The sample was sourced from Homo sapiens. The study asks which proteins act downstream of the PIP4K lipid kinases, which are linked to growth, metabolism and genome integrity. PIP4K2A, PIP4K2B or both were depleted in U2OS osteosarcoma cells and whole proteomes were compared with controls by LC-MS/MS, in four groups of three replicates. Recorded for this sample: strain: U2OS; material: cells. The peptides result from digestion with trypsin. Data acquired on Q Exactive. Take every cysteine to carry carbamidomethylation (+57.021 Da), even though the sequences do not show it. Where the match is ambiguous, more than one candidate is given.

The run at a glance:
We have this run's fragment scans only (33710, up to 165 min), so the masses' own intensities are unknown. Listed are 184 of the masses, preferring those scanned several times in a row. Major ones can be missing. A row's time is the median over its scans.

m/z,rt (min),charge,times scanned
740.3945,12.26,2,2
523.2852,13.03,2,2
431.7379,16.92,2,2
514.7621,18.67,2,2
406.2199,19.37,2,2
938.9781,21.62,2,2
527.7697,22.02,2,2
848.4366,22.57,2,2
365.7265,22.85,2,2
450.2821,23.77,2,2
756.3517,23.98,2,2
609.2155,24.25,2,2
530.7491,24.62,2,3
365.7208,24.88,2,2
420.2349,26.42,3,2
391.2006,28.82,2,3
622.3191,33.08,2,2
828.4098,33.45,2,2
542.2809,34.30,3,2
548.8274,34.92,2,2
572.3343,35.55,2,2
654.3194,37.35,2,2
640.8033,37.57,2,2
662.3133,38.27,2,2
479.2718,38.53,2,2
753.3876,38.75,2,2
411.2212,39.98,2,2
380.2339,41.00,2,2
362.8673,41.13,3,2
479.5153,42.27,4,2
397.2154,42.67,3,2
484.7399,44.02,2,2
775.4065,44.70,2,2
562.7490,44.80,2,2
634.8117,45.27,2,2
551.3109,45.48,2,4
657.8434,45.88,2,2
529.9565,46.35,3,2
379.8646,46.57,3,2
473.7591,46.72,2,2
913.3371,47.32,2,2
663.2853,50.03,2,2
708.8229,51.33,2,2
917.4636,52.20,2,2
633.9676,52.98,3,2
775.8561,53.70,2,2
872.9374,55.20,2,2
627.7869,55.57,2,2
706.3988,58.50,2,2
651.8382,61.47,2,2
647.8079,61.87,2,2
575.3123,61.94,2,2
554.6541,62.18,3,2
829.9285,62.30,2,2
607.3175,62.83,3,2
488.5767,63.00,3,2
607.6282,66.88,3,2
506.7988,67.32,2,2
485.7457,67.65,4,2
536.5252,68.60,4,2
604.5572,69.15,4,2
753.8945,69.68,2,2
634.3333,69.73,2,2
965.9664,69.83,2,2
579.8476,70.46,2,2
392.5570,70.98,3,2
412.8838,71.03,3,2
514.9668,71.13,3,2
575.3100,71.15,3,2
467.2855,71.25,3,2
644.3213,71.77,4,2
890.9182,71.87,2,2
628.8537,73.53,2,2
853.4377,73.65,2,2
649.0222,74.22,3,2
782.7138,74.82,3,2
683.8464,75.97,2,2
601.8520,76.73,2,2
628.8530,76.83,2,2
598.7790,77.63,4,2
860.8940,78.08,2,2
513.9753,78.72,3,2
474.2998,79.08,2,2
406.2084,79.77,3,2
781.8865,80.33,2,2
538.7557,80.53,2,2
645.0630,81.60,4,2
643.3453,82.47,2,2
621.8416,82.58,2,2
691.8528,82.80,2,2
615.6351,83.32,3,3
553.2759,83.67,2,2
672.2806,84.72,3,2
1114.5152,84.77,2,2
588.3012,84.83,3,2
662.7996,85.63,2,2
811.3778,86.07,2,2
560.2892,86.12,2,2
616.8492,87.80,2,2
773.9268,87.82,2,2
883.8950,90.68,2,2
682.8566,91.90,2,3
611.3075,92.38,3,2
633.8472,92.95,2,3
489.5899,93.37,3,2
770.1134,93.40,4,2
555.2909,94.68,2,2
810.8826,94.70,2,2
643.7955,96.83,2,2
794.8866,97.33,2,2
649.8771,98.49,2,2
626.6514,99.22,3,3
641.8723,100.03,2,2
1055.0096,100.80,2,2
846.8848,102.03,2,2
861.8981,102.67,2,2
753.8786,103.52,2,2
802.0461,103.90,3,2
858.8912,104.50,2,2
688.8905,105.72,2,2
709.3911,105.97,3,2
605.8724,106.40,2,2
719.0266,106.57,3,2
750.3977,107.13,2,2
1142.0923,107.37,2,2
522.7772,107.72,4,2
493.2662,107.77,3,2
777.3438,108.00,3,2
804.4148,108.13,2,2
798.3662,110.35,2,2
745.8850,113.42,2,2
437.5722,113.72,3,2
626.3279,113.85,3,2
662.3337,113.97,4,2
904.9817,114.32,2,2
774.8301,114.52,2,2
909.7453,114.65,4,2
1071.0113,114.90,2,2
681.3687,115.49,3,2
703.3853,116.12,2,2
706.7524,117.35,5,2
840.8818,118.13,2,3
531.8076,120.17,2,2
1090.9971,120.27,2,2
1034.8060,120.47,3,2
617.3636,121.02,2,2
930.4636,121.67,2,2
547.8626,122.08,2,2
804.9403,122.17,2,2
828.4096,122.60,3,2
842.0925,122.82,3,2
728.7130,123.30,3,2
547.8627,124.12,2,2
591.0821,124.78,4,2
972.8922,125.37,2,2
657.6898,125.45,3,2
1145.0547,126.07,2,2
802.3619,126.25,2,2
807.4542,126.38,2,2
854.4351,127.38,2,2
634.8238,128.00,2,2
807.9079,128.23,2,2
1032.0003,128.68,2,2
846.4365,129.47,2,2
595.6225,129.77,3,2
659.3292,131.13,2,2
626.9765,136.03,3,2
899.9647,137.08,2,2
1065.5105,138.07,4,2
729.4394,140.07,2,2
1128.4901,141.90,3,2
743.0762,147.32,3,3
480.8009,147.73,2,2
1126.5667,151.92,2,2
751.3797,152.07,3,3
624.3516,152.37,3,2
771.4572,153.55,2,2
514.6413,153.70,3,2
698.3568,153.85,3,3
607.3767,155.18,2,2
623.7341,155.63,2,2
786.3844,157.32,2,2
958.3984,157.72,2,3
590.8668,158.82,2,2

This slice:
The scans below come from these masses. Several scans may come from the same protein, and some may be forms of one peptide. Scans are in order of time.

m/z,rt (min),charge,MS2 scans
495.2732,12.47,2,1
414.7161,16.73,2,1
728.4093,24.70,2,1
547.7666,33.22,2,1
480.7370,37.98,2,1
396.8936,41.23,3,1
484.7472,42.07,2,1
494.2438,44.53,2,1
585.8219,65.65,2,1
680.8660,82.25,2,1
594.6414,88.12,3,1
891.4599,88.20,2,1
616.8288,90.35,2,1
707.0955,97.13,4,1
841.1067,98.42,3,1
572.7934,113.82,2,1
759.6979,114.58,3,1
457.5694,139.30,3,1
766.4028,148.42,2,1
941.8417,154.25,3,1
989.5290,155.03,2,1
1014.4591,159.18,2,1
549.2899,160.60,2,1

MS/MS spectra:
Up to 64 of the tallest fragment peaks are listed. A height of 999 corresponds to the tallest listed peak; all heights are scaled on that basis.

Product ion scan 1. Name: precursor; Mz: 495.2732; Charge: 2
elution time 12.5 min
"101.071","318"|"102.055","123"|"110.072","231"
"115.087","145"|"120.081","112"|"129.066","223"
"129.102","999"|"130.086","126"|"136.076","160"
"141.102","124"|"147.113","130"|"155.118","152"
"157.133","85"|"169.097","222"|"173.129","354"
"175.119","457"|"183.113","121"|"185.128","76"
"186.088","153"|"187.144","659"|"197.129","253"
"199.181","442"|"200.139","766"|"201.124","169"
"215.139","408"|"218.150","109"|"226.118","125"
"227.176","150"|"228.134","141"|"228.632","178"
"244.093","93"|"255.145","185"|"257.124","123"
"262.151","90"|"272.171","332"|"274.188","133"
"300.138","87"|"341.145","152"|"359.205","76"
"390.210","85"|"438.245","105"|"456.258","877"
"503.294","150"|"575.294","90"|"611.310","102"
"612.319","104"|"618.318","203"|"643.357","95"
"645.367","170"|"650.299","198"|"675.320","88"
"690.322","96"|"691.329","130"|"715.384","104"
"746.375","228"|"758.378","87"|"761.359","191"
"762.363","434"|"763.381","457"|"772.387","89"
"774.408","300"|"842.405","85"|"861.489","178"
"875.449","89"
Fragment ions: a1 101.071, y1 175.119, b2 186.088, y7 861.489
Suggested sequence: QGIGRRM[Oxidation]R
Estimated probability: 25%
Alternative assignments: LTAEIENAK as its M+1 isotope 15%; another sequence or form 60%
Different peptides fit this precursor.
Source protein: COP9 signalosome complex subunit 6 (COPS6, Q7L5N1), if the peptide is right

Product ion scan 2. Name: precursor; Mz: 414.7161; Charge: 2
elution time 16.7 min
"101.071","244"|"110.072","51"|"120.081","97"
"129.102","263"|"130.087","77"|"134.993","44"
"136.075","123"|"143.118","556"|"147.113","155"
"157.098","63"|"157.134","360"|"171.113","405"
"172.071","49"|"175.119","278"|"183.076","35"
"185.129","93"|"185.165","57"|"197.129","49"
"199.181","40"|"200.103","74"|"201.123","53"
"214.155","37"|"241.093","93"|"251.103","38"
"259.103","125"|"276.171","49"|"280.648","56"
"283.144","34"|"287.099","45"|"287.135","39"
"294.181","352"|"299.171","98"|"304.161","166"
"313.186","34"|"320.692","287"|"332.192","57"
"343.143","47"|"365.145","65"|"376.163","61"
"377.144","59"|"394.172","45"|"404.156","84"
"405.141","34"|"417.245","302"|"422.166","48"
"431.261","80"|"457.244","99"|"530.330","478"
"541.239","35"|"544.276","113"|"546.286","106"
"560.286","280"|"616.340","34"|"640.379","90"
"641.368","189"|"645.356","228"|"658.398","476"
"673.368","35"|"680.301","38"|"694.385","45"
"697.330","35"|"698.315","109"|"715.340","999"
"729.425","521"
Fragment ions: F immonium 120.081, y1-H2O 129.102, y1-NH3 130.087, Y immonium 136.075, a2 143.118, y1 147.113, b2 171.113, int. GNS-H2O 241.093, int. GNS 259.103, y2-H2O 276.171, y2 294.181, int. NSY 365.145, int. GNSY 422.166, y3 457.244, y4 544.276, y6-H2O 697.330, y6-NH3 698.315, y6 715.340
Suggested sequence: IGNSYFK
Estimated probability: 99%
Alternative assignments: -
Source protein: Stress-induced-phosphoprotein 1 (STIP1, P31948)

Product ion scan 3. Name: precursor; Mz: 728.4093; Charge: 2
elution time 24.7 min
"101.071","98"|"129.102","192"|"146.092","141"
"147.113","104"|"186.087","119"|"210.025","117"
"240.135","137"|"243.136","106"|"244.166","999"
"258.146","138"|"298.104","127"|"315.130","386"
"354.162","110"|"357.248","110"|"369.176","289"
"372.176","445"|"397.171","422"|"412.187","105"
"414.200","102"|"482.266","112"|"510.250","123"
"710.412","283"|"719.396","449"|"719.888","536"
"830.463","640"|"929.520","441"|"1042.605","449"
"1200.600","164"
Fragment ions: a1 101.071, y1-H2O 129.102, y1 147.113, b2 186.087, int. EK-H2O 240.135, int. IE 243.136, y2 244.166, int. EK 258.146, b3-NH3 298.104, b3 315.130, int. IEE 372.176, b4-NH3 397.171, b4 414.200, prec-H2O^2 719.396, prec-NH3^2 719.888, y7 830.463
Suggested sequence: QGEVIVSIEEKPK
Estimated probability: 99%
Alternative assignments: -
Source protein: Nuclear autoantigenic sperm protein (NASP, P49321)

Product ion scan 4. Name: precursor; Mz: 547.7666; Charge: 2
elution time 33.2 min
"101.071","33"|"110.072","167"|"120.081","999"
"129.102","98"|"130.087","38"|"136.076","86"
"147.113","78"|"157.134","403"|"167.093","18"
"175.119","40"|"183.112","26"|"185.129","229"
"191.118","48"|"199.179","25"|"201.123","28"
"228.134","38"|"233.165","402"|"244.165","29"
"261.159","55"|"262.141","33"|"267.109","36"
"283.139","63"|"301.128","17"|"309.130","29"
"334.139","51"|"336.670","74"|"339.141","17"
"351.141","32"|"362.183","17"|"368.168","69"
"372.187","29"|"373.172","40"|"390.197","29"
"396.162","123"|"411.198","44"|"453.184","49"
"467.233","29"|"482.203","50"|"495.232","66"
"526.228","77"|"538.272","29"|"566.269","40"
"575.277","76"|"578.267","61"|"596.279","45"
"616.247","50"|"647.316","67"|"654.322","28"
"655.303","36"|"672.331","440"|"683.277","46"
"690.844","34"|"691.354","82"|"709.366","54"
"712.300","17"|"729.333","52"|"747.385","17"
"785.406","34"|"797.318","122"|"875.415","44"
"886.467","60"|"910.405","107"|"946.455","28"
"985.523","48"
Fragment ions: H immonium 110.072, Y immonium 136.076, a2 157.134, b2 185.129, int. NSH 339.141, int. NNSH 453.184, y3 482.203, y5 683.277, y6 797.318, y7 910.405
Suggested sequence: ALLNNSHYY
Estimated probability: 65%
Alternative assignments: another sequence or form 35%
Source protein: Dihydrolipoyl dehydrogenase, mitochondrial (DLD, P09622), if the peptide is right

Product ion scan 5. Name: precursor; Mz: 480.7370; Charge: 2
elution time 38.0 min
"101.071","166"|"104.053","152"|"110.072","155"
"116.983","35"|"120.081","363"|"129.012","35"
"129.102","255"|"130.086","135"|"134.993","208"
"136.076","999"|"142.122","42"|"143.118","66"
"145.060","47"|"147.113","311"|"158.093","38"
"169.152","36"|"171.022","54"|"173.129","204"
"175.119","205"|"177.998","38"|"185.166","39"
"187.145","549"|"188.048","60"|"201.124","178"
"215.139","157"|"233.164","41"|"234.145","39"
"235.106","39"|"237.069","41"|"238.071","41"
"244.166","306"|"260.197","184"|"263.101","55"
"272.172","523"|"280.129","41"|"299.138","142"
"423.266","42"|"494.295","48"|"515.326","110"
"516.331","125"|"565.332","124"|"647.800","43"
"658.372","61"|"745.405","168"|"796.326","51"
Fragment ions: -
Suggested sequence: no reliable match

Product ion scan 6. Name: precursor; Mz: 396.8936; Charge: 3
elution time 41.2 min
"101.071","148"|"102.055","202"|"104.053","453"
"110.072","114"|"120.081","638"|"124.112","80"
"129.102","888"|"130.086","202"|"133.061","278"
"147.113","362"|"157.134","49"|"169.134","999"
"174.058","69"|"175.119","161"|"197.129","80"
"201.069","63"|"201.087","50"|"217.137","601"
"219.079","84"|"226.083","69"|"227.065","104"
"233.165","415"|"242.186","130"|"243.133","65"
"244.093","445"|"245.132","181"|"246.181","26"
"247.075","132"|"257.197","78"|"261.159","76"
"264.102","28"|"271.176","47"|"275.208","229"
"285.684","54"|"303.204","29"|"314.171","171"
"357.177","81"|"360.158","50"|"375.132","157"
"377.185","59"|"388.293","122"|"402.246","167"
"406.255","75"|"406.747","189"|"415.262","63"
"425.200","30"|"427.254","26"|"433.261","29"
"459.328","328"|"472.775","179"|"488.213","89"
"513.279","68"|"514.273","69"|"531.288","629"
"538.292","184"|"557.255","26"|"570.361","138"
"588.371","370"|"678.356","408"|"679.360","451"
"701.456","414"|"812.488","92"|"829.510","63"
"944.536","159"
Fragment ions: Q immonium 101.071, E immonium 102.055, M immonium 104.053, y1-H2O 129.102, y1-NH3 130.086, y1 147.113, a2 217.137, b2 245.132, y2-H2O 257.197, y2 275.208, y5-H2O^2 285.684, int. LEA 314.171, int. DQL 357.177, b3 360.158, int. MDQ 375.132, y3 388.293, y7-H2O^2 406.255, y7-NH3^2 406.747, y7^2 415.262, int. LEAL 427.254, y4 459.328, y8^2 472.775, b4 488.213, y9^2 538.292, y5-H2O 570.361, y5 588.371, y6 701.456, y7-NH3 812.488, y7 829.510, y8 944.536
Suggested sequence: LMDQLEALKK
Estimated probability: 99%
Alternative assignments: -
Source protein: Vacuolar protein sorting-associated protein VTA1 homolog (VTA1, Q9NP79)

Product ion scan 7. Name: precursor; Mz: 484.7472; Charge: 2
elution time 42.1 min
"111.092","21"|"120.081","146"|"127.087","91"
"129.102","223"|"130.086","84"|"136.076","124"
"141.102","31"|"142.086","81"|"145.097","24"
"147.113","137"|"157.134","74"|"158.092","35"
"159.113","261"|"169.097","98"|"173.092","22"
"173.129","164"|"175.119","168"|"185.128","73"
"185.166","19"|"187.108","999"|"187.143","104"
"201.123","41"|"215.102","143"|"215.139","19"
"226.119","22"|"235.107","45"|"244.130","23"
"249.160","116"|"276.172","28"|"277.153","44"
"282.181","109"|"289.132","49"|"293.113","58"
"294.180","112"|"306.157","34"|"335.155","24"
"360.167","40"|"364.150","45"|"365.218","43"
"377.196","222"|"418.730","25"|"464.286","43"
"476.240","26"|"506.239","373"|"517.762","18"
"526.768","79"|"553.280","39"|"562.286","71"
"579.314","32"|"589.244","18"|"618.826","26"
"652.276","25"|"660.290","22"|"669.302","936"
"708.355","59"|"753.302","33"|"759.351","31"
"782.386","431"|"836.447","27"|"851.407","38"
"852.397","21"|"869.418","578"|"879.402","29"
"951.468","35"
Fragment ions: Y immonium 136.076, y1-NH3 158.092, a2 159.113, b2-H2O 169.097, int. SI-CO 173.129, y1 175.119, b2 187.108, int. SI 201.123, int. IY-CO 249.160, int. IY 277.153, b3-H2O 282.181, y2-NH3 289.132, int. YE 293.113, y2 306.157, y5^2 335.155, y3-NH3 360.167, int. YEA 364.150, y3 377.196, y4 506.239, y5-NH3 652.276, y5 669.302, y6 782.386, y7-H2O 851.407, y7-NH3 852.397, y7 869.418
Suggested sequence: VSIYEAMR
Estimated probability: 99%
Alternative assignments: -
Source protein: Plectin (PLEC, Q15149)

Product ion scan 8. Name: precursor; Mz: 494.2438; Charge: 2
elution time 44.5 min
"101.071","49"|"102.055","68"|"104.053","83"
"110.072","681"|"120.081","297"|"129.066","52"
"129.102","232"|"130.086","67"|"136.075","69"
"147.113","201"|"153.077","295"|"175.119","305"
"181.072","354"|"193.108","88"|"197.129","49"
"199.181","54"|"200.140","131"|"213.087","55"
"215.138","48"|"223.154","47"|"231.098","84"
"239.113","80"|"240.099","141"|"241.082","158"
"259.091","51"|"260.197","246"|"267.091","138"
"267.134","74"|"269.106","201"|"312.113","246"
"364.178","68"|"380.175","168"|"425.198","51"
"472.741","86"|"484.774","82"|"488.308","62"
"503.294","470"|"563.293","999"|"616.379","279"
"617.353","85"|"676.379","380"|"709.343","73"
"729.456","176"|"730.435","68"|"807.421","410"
Fragment ions: M immonium 104.053, H immonium 110.072, F immonium 120.081, a1 153.077, y1 175.119, b1 181.072, b2 312.113, b3 425.198, y5 563.293, y6 676.379, y7 807.421
Suggested sequence: [Carbamyl]-HMLPSGFR
Estimated probability: 85%
Alternative assignments: another sequence or form 15%
Source protein: Large ribosomal subunit protein eL32 (RPL32, P62910)

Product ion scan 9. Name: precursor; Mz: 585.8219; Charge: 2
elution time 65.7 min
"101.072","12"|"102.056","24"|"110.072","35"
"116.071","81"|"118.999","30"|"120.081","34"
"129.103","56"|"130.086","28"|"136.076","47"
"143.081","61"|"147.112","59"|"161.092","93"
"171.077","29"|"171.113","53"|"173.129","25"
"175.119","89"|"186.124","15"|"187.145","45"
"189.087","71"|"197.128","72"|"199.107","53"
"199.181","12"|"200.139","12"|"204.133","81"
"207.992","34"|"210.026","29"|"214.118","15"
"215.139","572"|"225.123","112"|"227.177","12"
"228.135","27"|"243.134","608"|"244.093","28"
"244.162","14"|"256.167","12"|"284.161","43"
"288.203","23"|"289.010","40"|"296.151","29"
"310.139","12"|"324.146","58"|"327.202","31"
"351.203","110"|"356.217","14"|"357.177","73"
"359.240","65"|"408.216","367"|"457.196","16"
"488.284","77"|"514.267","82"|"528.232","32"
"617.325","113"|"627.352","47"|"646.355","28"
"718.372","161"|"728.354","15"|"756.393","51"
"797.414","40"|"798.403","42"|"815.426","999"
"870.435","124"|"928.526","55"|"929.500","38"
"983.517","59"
Fragment ions: a1 102.056, int. PT-CO 171.113, y1 175.119, int. PT 199.107, int. LI-CO 199.181, a2 215.139, b2-H2O 225.123, int. LI 227.177, b2 243.134, y2 288.203, b3 356.217, y3 359.240, y7^2 408.216, int. PTEE 457.196, y4 488.284, int. PTEEA 528.232, y5 617.325, y6 718.372, y7-H2O 797.414, y7-NH3 798.403, y7 815.426
Suggested sequence: ELIPTEEALR
Estimated probability: 99%
Alternative assignments: -
Source protein: Plectin (PLEC, Q15149)

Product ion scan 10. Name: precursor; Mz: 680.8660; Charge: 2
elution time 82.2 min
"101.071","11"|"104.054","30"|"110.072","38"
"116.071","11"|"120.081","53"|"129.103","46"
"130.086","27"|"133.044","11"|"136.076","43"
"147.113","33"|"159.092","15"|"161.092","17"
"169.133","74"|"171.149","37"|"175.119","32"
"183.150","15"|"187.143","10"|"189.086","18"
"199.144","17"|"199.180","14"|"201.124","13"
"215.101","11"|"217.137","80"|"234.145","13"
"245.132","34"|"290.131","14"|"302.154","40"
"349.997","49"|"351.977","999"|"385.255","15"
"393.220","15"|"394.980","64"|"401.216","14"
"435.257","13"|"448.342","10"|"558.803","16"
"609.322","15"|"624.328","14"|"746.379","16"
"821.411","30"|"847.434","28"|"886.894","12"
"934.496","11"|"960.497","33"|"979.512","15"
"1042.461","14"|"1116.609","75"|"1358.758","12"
Fragment ions: M immonium 104.054, H immonium 110.072, F immonium 120.081, y1-H2O 129.103, y1-NH3 130.086, y1 147.113, a2 217.137, b2 245.132, b3 302.154, b4 401.216, y10^2 558.803, y5 609.322, y11^2 624.328, y6 746.379, y7 847.434, y8 960.497, y10 1116.609
Suggested sequence: IMGVLTHLDSFK
Estimated probability: 99%
Alternative assignments: -
Source protein: Ribosome biogenesis protein BMS1 homolog (BMS1, Q14692)

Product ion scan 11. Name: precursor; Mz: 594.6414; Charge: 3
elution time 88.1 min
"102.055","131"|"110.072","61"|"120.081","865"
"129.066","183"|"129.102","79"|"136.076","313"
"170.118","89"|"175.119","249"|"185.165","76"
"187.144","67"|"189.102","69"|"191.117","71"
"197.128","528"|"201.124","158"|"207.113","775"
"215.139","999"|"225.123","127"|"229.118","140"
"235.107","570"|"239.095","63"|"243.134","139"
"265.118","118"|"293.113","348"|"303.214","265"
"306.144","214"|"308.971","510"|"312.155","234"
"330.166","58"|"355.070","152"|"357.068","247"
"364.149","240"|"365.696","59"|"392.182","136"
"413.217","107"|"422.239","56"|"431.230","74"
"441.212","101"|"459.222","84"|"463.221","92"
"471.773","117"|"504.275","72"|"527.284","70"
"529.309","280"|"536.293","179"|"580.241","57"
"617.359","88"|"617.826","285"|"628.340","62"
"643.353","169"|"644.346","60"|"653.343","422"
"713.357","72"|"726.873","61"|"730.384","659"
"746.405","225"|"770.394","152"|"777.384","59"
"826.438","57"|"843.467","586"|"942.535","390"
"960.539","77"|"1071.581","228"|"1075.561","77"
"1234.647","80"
Fragment ions: a1 102.055, F immonium 120.081, Y immonium 136.076, y1 175.119, int. IS 201.124, int. SF-CO 207.113, a2 215.139, b2-H2O 225.123, int. EV 229.118, int. SF 235.107, b2 243.134, int. YE-CO 265.118, int. YE 293.113, y2 303.214, int. SFA 306.144, b3-H2O 312.155, b3 330.166, int. AYE 364.149, y6^2 365.696, int. YEV 392.182, y7^2 422.239, b4-H2O 459.222, int. AYEV 463.221, y8^2 471.773, y9-H2O^2 527.284, y4 529.309, y9^2 536.293, y10^2 617.826, y5 643.353, y11^2 653.343, y6-NH3 713.357, y12^2 726.873, y6 730.384, y13^2 770.394, y7-NH3 826.438, y7 843.467, y8 942.535, y9 1071.581, y10 1234.647
Suggested sequence: EISFAYEVLSNPEKR
Estimated probability: 99%
Alternative assignments: -
Source protein: DnaJ homolog subfamily A member 2 (DNAJA2, O60884)

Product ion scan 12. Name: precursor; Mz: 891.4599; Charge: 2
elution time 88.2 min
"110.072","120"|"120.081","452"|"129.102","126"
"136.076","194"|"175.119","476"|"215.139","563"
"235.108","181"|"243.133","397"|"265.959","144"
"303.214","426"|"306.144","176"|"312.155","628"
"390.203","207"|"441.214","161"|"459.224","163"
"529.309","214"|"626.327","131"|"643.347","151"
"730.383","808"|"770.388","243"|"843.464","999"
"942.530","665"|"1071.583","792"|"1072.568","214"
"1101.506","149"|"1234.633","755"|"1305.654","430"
The same neutral mass as scan 11, in a different charge state and at about the same time. Shared peaks include scan 11's y4, y5, y6, y7, y8, y9, y10 and y13^2.
Fragment ions: F immonium 120.081, Y immonium 136.076, y1 175.119, a2 215.139, int. SF 235.108, b2 243.133, y2 303.214, int. SFA 306.144, b3-H2O 312.155, b4-H2O 459.224, y4 529.309, y5-NH3 626.327, y5 643.347, y6 730.383, y13^2 770.388, y7 843.464, y8 942.530, y9 1071.583, y10 1234.633, y11 1305.654
Suggested sequence: EISFAYEVLSNPEKR
Estimated probability: 99%
Alternative assignments: -
Source protein: DnaJ homolog subfamily A member 2 (DNAJA2, O60884)

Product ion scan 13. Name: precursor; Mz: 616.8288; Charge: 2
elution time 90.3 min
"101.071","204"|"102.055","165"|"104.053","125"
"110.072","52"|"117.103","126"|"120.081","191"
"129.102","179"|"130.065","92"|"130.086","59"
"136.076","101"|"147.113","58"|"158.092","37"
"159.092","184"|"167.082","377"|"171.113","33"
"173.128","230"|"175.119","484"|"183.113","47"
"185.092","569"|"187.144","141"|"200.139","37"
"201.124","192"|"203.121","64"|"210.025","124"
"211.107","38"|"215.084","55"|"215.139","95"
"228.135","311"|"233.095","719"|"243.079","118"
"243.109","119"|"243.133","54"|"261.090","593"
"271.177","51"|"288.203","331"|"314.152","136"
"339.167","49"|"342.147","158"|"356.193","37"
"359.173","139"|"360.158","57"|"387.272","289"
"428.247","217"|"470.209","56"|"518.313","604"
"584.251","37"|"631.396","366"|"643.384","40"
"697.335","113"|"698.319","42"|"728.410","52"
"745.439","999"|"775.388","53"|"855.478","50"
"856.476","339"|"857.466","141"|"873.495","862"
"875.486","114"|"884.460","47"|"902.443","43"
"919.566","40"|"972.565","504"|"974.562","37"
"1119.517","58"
Fragment ions: Q immonium 101.071, a1 102.055, M immonium 104.053, y1-NH3 158.092, y1 175.119, int. VQ-CO 200.139, int. VQ 228.135, a2 233.095, b2-H2O 243.079, int. QN 243.109, b2 261.090, y2-NH3 271.177, y2 288.203, b3-H2O 342.147, int. QNL 356.193, int. MVQ 359.173, b3 360.158, y3 387.272, b4-H2O 470.209, y4 518.313, b5-H2O 584.251, y5 631.396, b6-H2O 697.335, b6-NH3 698.319, y6-NH3 728.410, y6 745.439, y7-NH3 856.476, y7 873.495, y8 972.565
Suggested sequence: EMVQNLMVLR
Estimated probability: 99%
Alternative assignments: -
Source protein: Glucose-6-phosphate 1-dehydrogenase (G6PD, P11413)

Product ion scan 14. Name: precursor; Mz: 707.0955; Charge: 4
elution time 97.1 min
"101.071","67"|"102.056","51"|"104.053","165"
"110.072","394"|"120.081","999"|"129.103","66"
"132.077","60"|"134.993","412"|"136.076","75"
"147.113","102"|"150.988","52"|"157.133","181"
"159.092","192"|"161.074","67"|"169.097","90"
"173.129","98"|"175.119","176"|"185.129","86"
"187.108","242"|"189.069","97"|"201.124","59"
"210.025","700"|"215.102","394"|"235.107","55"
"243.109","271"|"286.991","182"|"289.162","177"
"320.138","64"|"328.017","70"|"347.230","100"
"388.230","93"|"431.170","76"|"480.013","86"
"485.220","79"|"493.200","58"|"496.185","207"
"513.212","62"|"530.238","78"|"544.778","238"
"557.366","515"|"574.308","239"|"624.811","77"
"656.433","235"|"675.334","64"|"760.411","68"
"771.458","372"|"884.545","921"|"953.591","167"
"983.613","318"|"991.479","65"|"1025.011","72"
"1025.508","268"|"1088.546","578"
Fragment ions: Q immonium 101.071, E immonium 102.056, H immonium 110.072, F immonium 120.081, W immonium 159.092, y1 175.119, a2 187.108, b2 215.102, y3 289.162, y4 388.230, y11^2 544.778, y5 574.308, y7 760.411, y19^2 1025.011, y11 1088.546
Suggested sequence: VDFGQTEPHTVLFHEPGSSSVWVGGR
Estimated probability: 90%
Alternative assignments: -
Source protein: Semaphorin-7A (SEMA7A, O75326)

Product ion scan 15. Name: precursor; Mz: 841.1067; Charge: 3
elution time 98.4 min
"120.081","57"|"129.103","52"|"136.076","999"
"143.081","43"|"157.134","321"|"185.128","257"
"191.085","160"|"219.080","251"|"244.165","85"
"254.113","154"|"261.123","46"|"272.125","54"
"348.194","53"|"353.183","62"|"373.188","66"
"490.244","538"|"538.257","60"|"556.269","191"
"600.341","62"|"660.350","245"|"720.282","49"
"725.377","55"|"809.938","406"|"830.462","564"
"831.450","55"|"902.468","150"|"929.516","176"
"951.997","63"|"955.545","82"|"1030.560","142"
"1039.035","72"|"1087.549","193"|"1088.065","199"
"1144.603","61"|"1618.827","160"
Fragment ions: F immonium 120.081, y1-H2O 129.103, Y immonium 136.076, a2 157.134, b2 185.128, y2 244.165, int. PSS-H2O 254.113, int. YP 261.123, int. PSS 272.125, b3 348.194, int. QPF 373.188, int. PSSVGQ 556.269, y5 600.341, y20^3 725.377, y14^2 809.938, y16^2 902.468, y17^2 951.997, y8 955.545, y19^2 1039.035, y20^2 1087.549, y14 1618.827
Suggested sequence: ALYPSSVGQPFQGAYLEINKNPK
Estimated probability: 90%
Alternative assignments: -
Source protein: Unconventional myosin-Ib (MYO1B, O43795)

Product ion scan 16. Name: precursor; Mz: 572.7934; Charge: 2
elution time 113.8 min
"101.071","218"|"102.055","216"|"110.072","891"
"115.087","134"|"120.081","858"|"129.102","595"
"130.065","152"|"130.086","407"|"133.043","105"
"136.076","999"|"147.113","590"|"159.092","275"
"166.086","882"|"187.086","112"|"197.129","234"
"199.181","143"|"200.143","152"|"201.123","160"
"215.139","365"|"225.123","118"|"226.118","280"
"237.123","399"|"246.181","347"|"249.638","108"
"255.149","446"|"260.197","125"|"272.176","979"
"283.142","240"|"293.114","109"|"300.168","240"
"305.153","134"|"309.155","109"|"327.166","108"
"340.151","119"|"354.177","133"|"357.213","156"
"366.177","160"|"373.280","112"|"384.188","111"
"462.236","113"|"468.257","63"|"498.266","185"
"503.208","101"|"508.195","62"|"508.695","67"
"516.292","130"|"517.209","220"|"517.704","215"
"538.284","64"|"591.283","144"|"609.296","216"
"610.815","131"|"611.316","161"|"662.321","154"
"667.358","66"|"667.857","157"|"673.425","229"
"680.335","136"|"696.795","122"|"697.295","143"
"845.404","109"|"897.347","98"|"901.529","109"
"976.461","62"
Fragment ions: Q immonium 101.071, F immonium 120.081, W immonium 159.092, y1 166.086, int. PAG 226.118, y2 237.123, a2 272.176, b2 300.168, int. PAGT 327.166, int. GPQA 354.177, int. TGPQ 384.188, y4 462.236, b4 468.257, y9 845.404
Suggested sequence: WLPAGTGPQAF
Estimated probability: 80%
Alternative assignments: another sequence or form 20%
Source protein: Vasodilator-stimulated phosphoprotein (VASP, P50552), if the peptide is right

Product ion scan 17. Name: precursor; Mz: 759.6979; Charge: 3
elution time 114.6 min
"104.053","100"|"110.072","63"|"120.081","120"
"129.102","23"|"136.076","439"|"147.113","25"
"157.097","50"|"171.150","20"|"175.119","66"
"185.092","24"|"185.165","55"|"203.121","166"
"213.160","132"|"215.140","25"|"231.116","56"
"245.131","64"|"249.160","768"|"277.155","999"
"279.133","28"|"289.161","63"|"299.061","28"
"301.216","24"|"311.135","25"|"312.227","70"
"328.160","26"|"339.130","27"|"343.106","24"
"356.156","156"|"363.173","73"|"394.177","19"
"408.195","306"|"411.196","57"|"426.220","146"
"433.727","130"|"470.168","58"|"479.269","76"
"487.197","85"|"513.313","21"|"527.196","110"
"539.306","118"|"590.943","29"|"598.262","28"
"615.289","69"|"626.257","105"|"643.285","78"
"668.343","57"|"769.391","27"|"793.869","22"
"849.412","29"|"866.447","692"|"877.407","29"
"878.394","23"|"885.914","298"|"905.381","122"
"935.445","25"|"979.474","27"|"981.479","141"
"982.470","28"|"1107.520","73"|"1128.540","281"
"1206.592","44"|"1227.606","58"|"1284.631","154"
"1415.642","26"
Fragment ions: M immonium 104.053, H immonium 110.072, F immonium 120.081, int. GV-CO 129.102, Y immonium 136.076, int. GV 157.097, y1 175.119, int. PS 185.092, int. MV-CO 203.121, int. MV 231.116, int. IM 245.131, a2 249.160, b2 277.155, y2 289.161, int. PSGN 356.156, b3 408.195, y3 426.220, y7^2 433.727, int. PSGNM 487.197, y4 539.306, y5 668.343, y6 769.391, y14^2 793.869, y7-NH3 849.412, y7 866.447, y16-NH3^2 877.407, y16^2 885.914, y17^2 935.445, y8 981.479, y9 1128.540, y10 1227.606, y11 1284.631
Suggested sequence: YIMVPSGNMGVFDPTEIHNR
Estimated probability: 99%
Alternative assignments: -
Source protein: Protein cornichon homolog 4 (CNIH4, Q9P003)

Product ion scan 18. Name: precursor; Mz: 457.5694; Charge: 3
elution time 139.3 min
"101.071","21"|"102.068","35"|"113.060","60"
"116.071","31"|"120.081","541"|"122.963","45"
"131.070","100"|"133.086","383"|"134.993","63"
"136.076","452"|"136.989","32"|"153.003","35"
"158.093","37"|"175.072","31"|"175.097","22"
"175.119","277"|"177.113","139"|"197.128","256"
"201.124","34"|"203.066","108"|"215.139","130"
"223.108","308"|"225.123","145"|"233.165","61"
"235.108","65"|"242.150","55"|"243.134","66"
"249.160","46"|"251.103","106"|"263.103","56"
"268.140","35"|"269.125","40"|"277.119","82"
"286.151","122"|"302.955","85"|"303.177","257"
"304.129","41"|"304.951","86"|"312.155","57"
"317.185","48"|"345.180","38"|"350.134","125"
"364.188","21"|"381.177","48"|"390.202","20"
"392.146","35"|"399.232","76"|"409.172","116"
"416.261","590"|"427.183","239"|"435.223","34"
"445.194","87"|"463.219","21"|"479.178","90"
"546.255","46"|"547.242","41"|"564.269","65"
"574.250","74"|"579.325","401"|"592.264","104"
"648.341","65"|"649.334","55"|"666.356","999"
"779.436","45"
Fragment ions: Q immonium 101.071, F immonium 120.081, Y immonium 136.076, y1-NH3 158.093, int. SD-CO 175.072, y1 175.119, int. LS 201.124, int. SD 203.066, a2 215.139, int. SY-CO 223.108, b2-H2O 225.123, int. DF-CO 235.108, int. LQ 242.150, b2 243.134, int. SY 251.103, int. DF 263.103, y2-NH3 286.151, y2 303.177, b3-H2O 312.155, int. SDF 350.134, int. ISY 364.188, y3-NH3 399.232, y3 416.261, b4-H2O 427.183, b4 445.194, int. LSDF 463.219, a5 564.269, b5-H2O 574.250, y4 579.325, b5 592.264, y5-H2O 648.341, y5-NH3 649.334, y5 666.356, y6 779.436
Suggested sequence: ELSDFISYLQR
Estimated probability: 99%
Alternative assignments: -
Source protein: Protein disulfide-isomerase A3 (PDIA3, P30101)

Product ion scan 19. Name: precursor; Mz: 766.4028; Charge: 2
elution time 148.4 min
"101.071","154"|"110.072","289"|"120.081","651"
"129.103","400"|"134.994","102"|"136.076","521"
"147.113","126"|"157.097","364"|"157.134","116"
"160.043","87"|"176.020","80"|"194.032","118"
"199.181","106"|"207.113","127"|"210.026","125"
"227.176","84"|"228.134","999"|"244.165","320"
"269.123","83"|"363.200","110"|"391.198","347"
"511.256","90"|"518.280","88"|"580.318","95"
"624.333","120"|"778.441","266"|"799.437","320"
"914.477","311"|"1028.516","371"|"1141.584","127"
Fragment ions: a1 129.103, Y immonium 136.076, y1 147.113, b1 157.097, b2 228.134, a3 363.200, b3 391.198, y4 518.280, y8 914.477, y9 1028.516
Suggested sequence: [Carbamyl]-LAYINPDLALEEK
Estimated probability: 85%
Alternative assignments: another sequence or form 15%
Source protein: Stress-induced-phosphoprotein 1 (STIP1, P31948)

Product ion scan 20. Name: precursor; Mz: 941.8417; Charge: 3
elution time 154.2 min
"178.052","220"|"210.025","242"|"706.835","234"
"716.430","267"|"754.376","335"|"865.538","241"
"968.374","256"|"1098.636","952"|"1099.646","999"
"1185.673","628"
Fragment ions: b14^2 706.835, y6 716.430, b15-H2O^2 754.376, y10 1098.636, y10 13C 1099.646, y11 1185.673
Suggested sequence: VEEASPGRPSSVDTLLSPTALIDSILR
Estimated probability: 60%
Alternative assignments: another sequence or form 40%
Source protein: Heat shock factor protein 1 (HSF1, Q00613), if the peptide is right

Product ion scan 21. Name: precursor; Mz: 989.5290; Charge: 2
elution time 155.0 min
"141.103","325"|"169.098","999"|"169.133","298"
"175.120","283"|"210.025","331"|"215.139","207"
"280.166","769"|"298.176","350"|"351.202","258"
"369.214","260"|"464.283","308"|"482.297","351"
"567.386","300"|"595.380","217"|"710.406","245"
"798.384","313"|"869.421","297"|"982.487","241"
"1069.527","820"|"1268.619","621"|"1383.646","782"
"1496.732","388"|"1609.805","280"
Fragment ions: a2 141.103, b2 169.098, y1 175.120, int. TL 215.139, int. PVT-H2O 280.166, int. PVT 298.176, b4-H2O 351.202, b4 369.214, b5-H2O 464.283, b5 482.297, a6 567.386, b6 595.380, b7 710.406, y6 798.384, y7 869.421, y8 982.487, y9 1069.527, y11 1268.619, y12 1383.646, y13 1496.732, y14 1609.805
Suggested sequence: APVTLLDAQSLAQSFFNR
Estimated probability: 90%
Alternative assignments: -
Source protein: Protein phosphatase 1F (PPM1F, P49593)

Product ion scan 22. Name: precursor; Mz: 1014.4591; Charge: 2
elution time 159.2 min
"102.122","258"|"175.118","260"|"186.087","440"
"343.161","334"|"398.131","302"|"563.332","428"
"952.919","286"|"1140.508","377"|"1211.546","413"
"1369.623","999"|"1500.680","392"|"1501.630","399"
Fragment ions: y1 175.118, b2 186.087, int. NDL 343.161, b4-NH3 398.131, y4 563.332, y10 1211.546, y12 1369.623, y13 1500.680
Suggested sequence: GQNDLMGTAEDFADQFLR
Estimated probability: 90%
Alternative assignments: -
Source protein: Surfeit locus protein 4 (SURF4, O15260)

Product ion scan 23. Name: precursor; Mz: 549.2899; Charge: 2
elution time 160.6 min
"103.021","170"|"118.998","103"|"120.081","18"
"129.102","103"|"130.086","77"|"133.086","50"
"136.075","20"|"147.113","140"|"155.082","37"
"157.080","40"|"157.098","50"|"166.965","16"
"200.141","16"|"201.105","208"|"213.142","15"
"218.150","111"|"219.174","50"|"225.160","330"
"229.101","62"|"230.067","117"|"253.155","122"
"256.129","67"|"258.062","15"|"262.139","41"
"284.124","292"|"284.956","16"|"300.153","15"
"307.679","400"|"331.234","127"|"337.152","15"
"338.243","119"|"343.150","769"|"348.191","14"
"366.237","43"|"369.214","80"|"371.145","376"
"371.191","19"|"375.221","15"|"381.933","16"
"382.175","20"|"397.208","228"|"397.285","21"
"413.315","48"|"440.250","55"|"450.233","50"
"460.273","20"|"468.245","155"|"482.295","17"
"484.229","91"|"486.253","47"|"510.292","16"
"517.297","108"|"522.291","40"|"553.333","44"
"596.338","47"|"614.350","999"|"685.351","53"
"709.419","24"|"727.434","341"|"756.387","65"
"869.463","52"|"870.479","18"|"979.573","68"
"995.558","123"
Fragment ions: y1-H2O 129.102, y1-NH3 130.086, y1 147.113, y5^2 307.679, a3 369.214, b3 397.208, y4-H2O 468.245, b4 484.229, y4 486.253, y5 614.350
Suggested sequence: HMKSKAHMK
Estimated probability: 75%
Alternative assignments: another sequence or form 25%
Source protein: Transcription factor HIVEP2 (HIVEP2, P31629), if the peptide is right

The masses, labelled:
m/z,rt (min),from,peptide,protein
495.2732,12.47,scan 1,QGIGRRM[Oxidation]R (only a guess),"COPS6, if the peptide is right"
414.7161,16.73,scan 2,IGNSYFK,STIP1
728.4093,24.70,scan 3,QGEVIVSIEEKPK,NASP
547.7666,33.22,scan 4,ALLNNSHYY (uncertain),"DLD, if the peptide is right"
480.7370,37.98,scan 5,unlabelled,-
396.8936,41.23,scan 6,LMDQLEALKK,VTA1
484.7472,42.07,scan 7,VSIYEAMR,PLEC
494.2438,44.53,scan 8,[Carbamyl]-HMLPSGFR,RPL32
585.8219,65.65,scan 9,ELIPTEEALR,PLEC
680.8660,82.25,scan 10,IMGVLTHLDSFK,BMS1
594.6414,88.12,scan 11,EISFAYEVLSNPEKR,DNAJA2
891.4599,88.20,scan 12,EISFAYEVLSNPEKR,DNAJA2
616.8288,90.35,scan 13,EMVQNLMVLR,G6PD
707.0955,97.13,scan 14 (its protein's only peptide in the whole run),VDFGQTEPHTVLFHEPGSSSVWVGGR,SEMA7A (rests on one peptide)
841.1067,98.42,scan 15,ALYPSSVGQPFQGAYLEINKNPK,MYO1B
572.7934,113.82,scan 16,WLPAGTGPQAF (uncertain),"VASP, if the peptide is right"
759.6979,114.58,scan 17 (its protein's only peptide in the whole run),YIMVPSGNMGVFDPTEIHNR,CNIH4 (rests on one peptide)
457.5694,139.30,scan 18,ELSDFISYLQR,PDIA3
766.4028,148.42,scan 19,[Carbamyl]-LAYINPDLALEEK,STIP1
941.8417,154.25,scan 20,VEEASPGRPSSVDTLLSPTALIDSILR (uncertain),"HSF1, if the peptide is right"
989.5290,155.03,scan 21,APVTLLDAQSLAQSFFNR,PPM1F
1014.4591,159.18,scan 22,GQNDLMGTAEDFADQFLR,SURF4
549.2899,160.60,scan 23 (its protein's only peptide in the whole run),HMKSKAHMK (uncertain),"HIVEP2, if the peptide is right (rests on one peptide)"

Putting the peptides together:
- Scans 2 and 19: 2 peptides of Stress-induced-phosphoprotein 1 (STIP1, P31948). These scans cover residues 306-312 and 352-364 of its 543 residues.
- Scans 7 and 9: 2 peptides of Plectin (PLEC, Q15149). These scans cover residues 3506-3513 and 3926-3935 of its 4684 residues.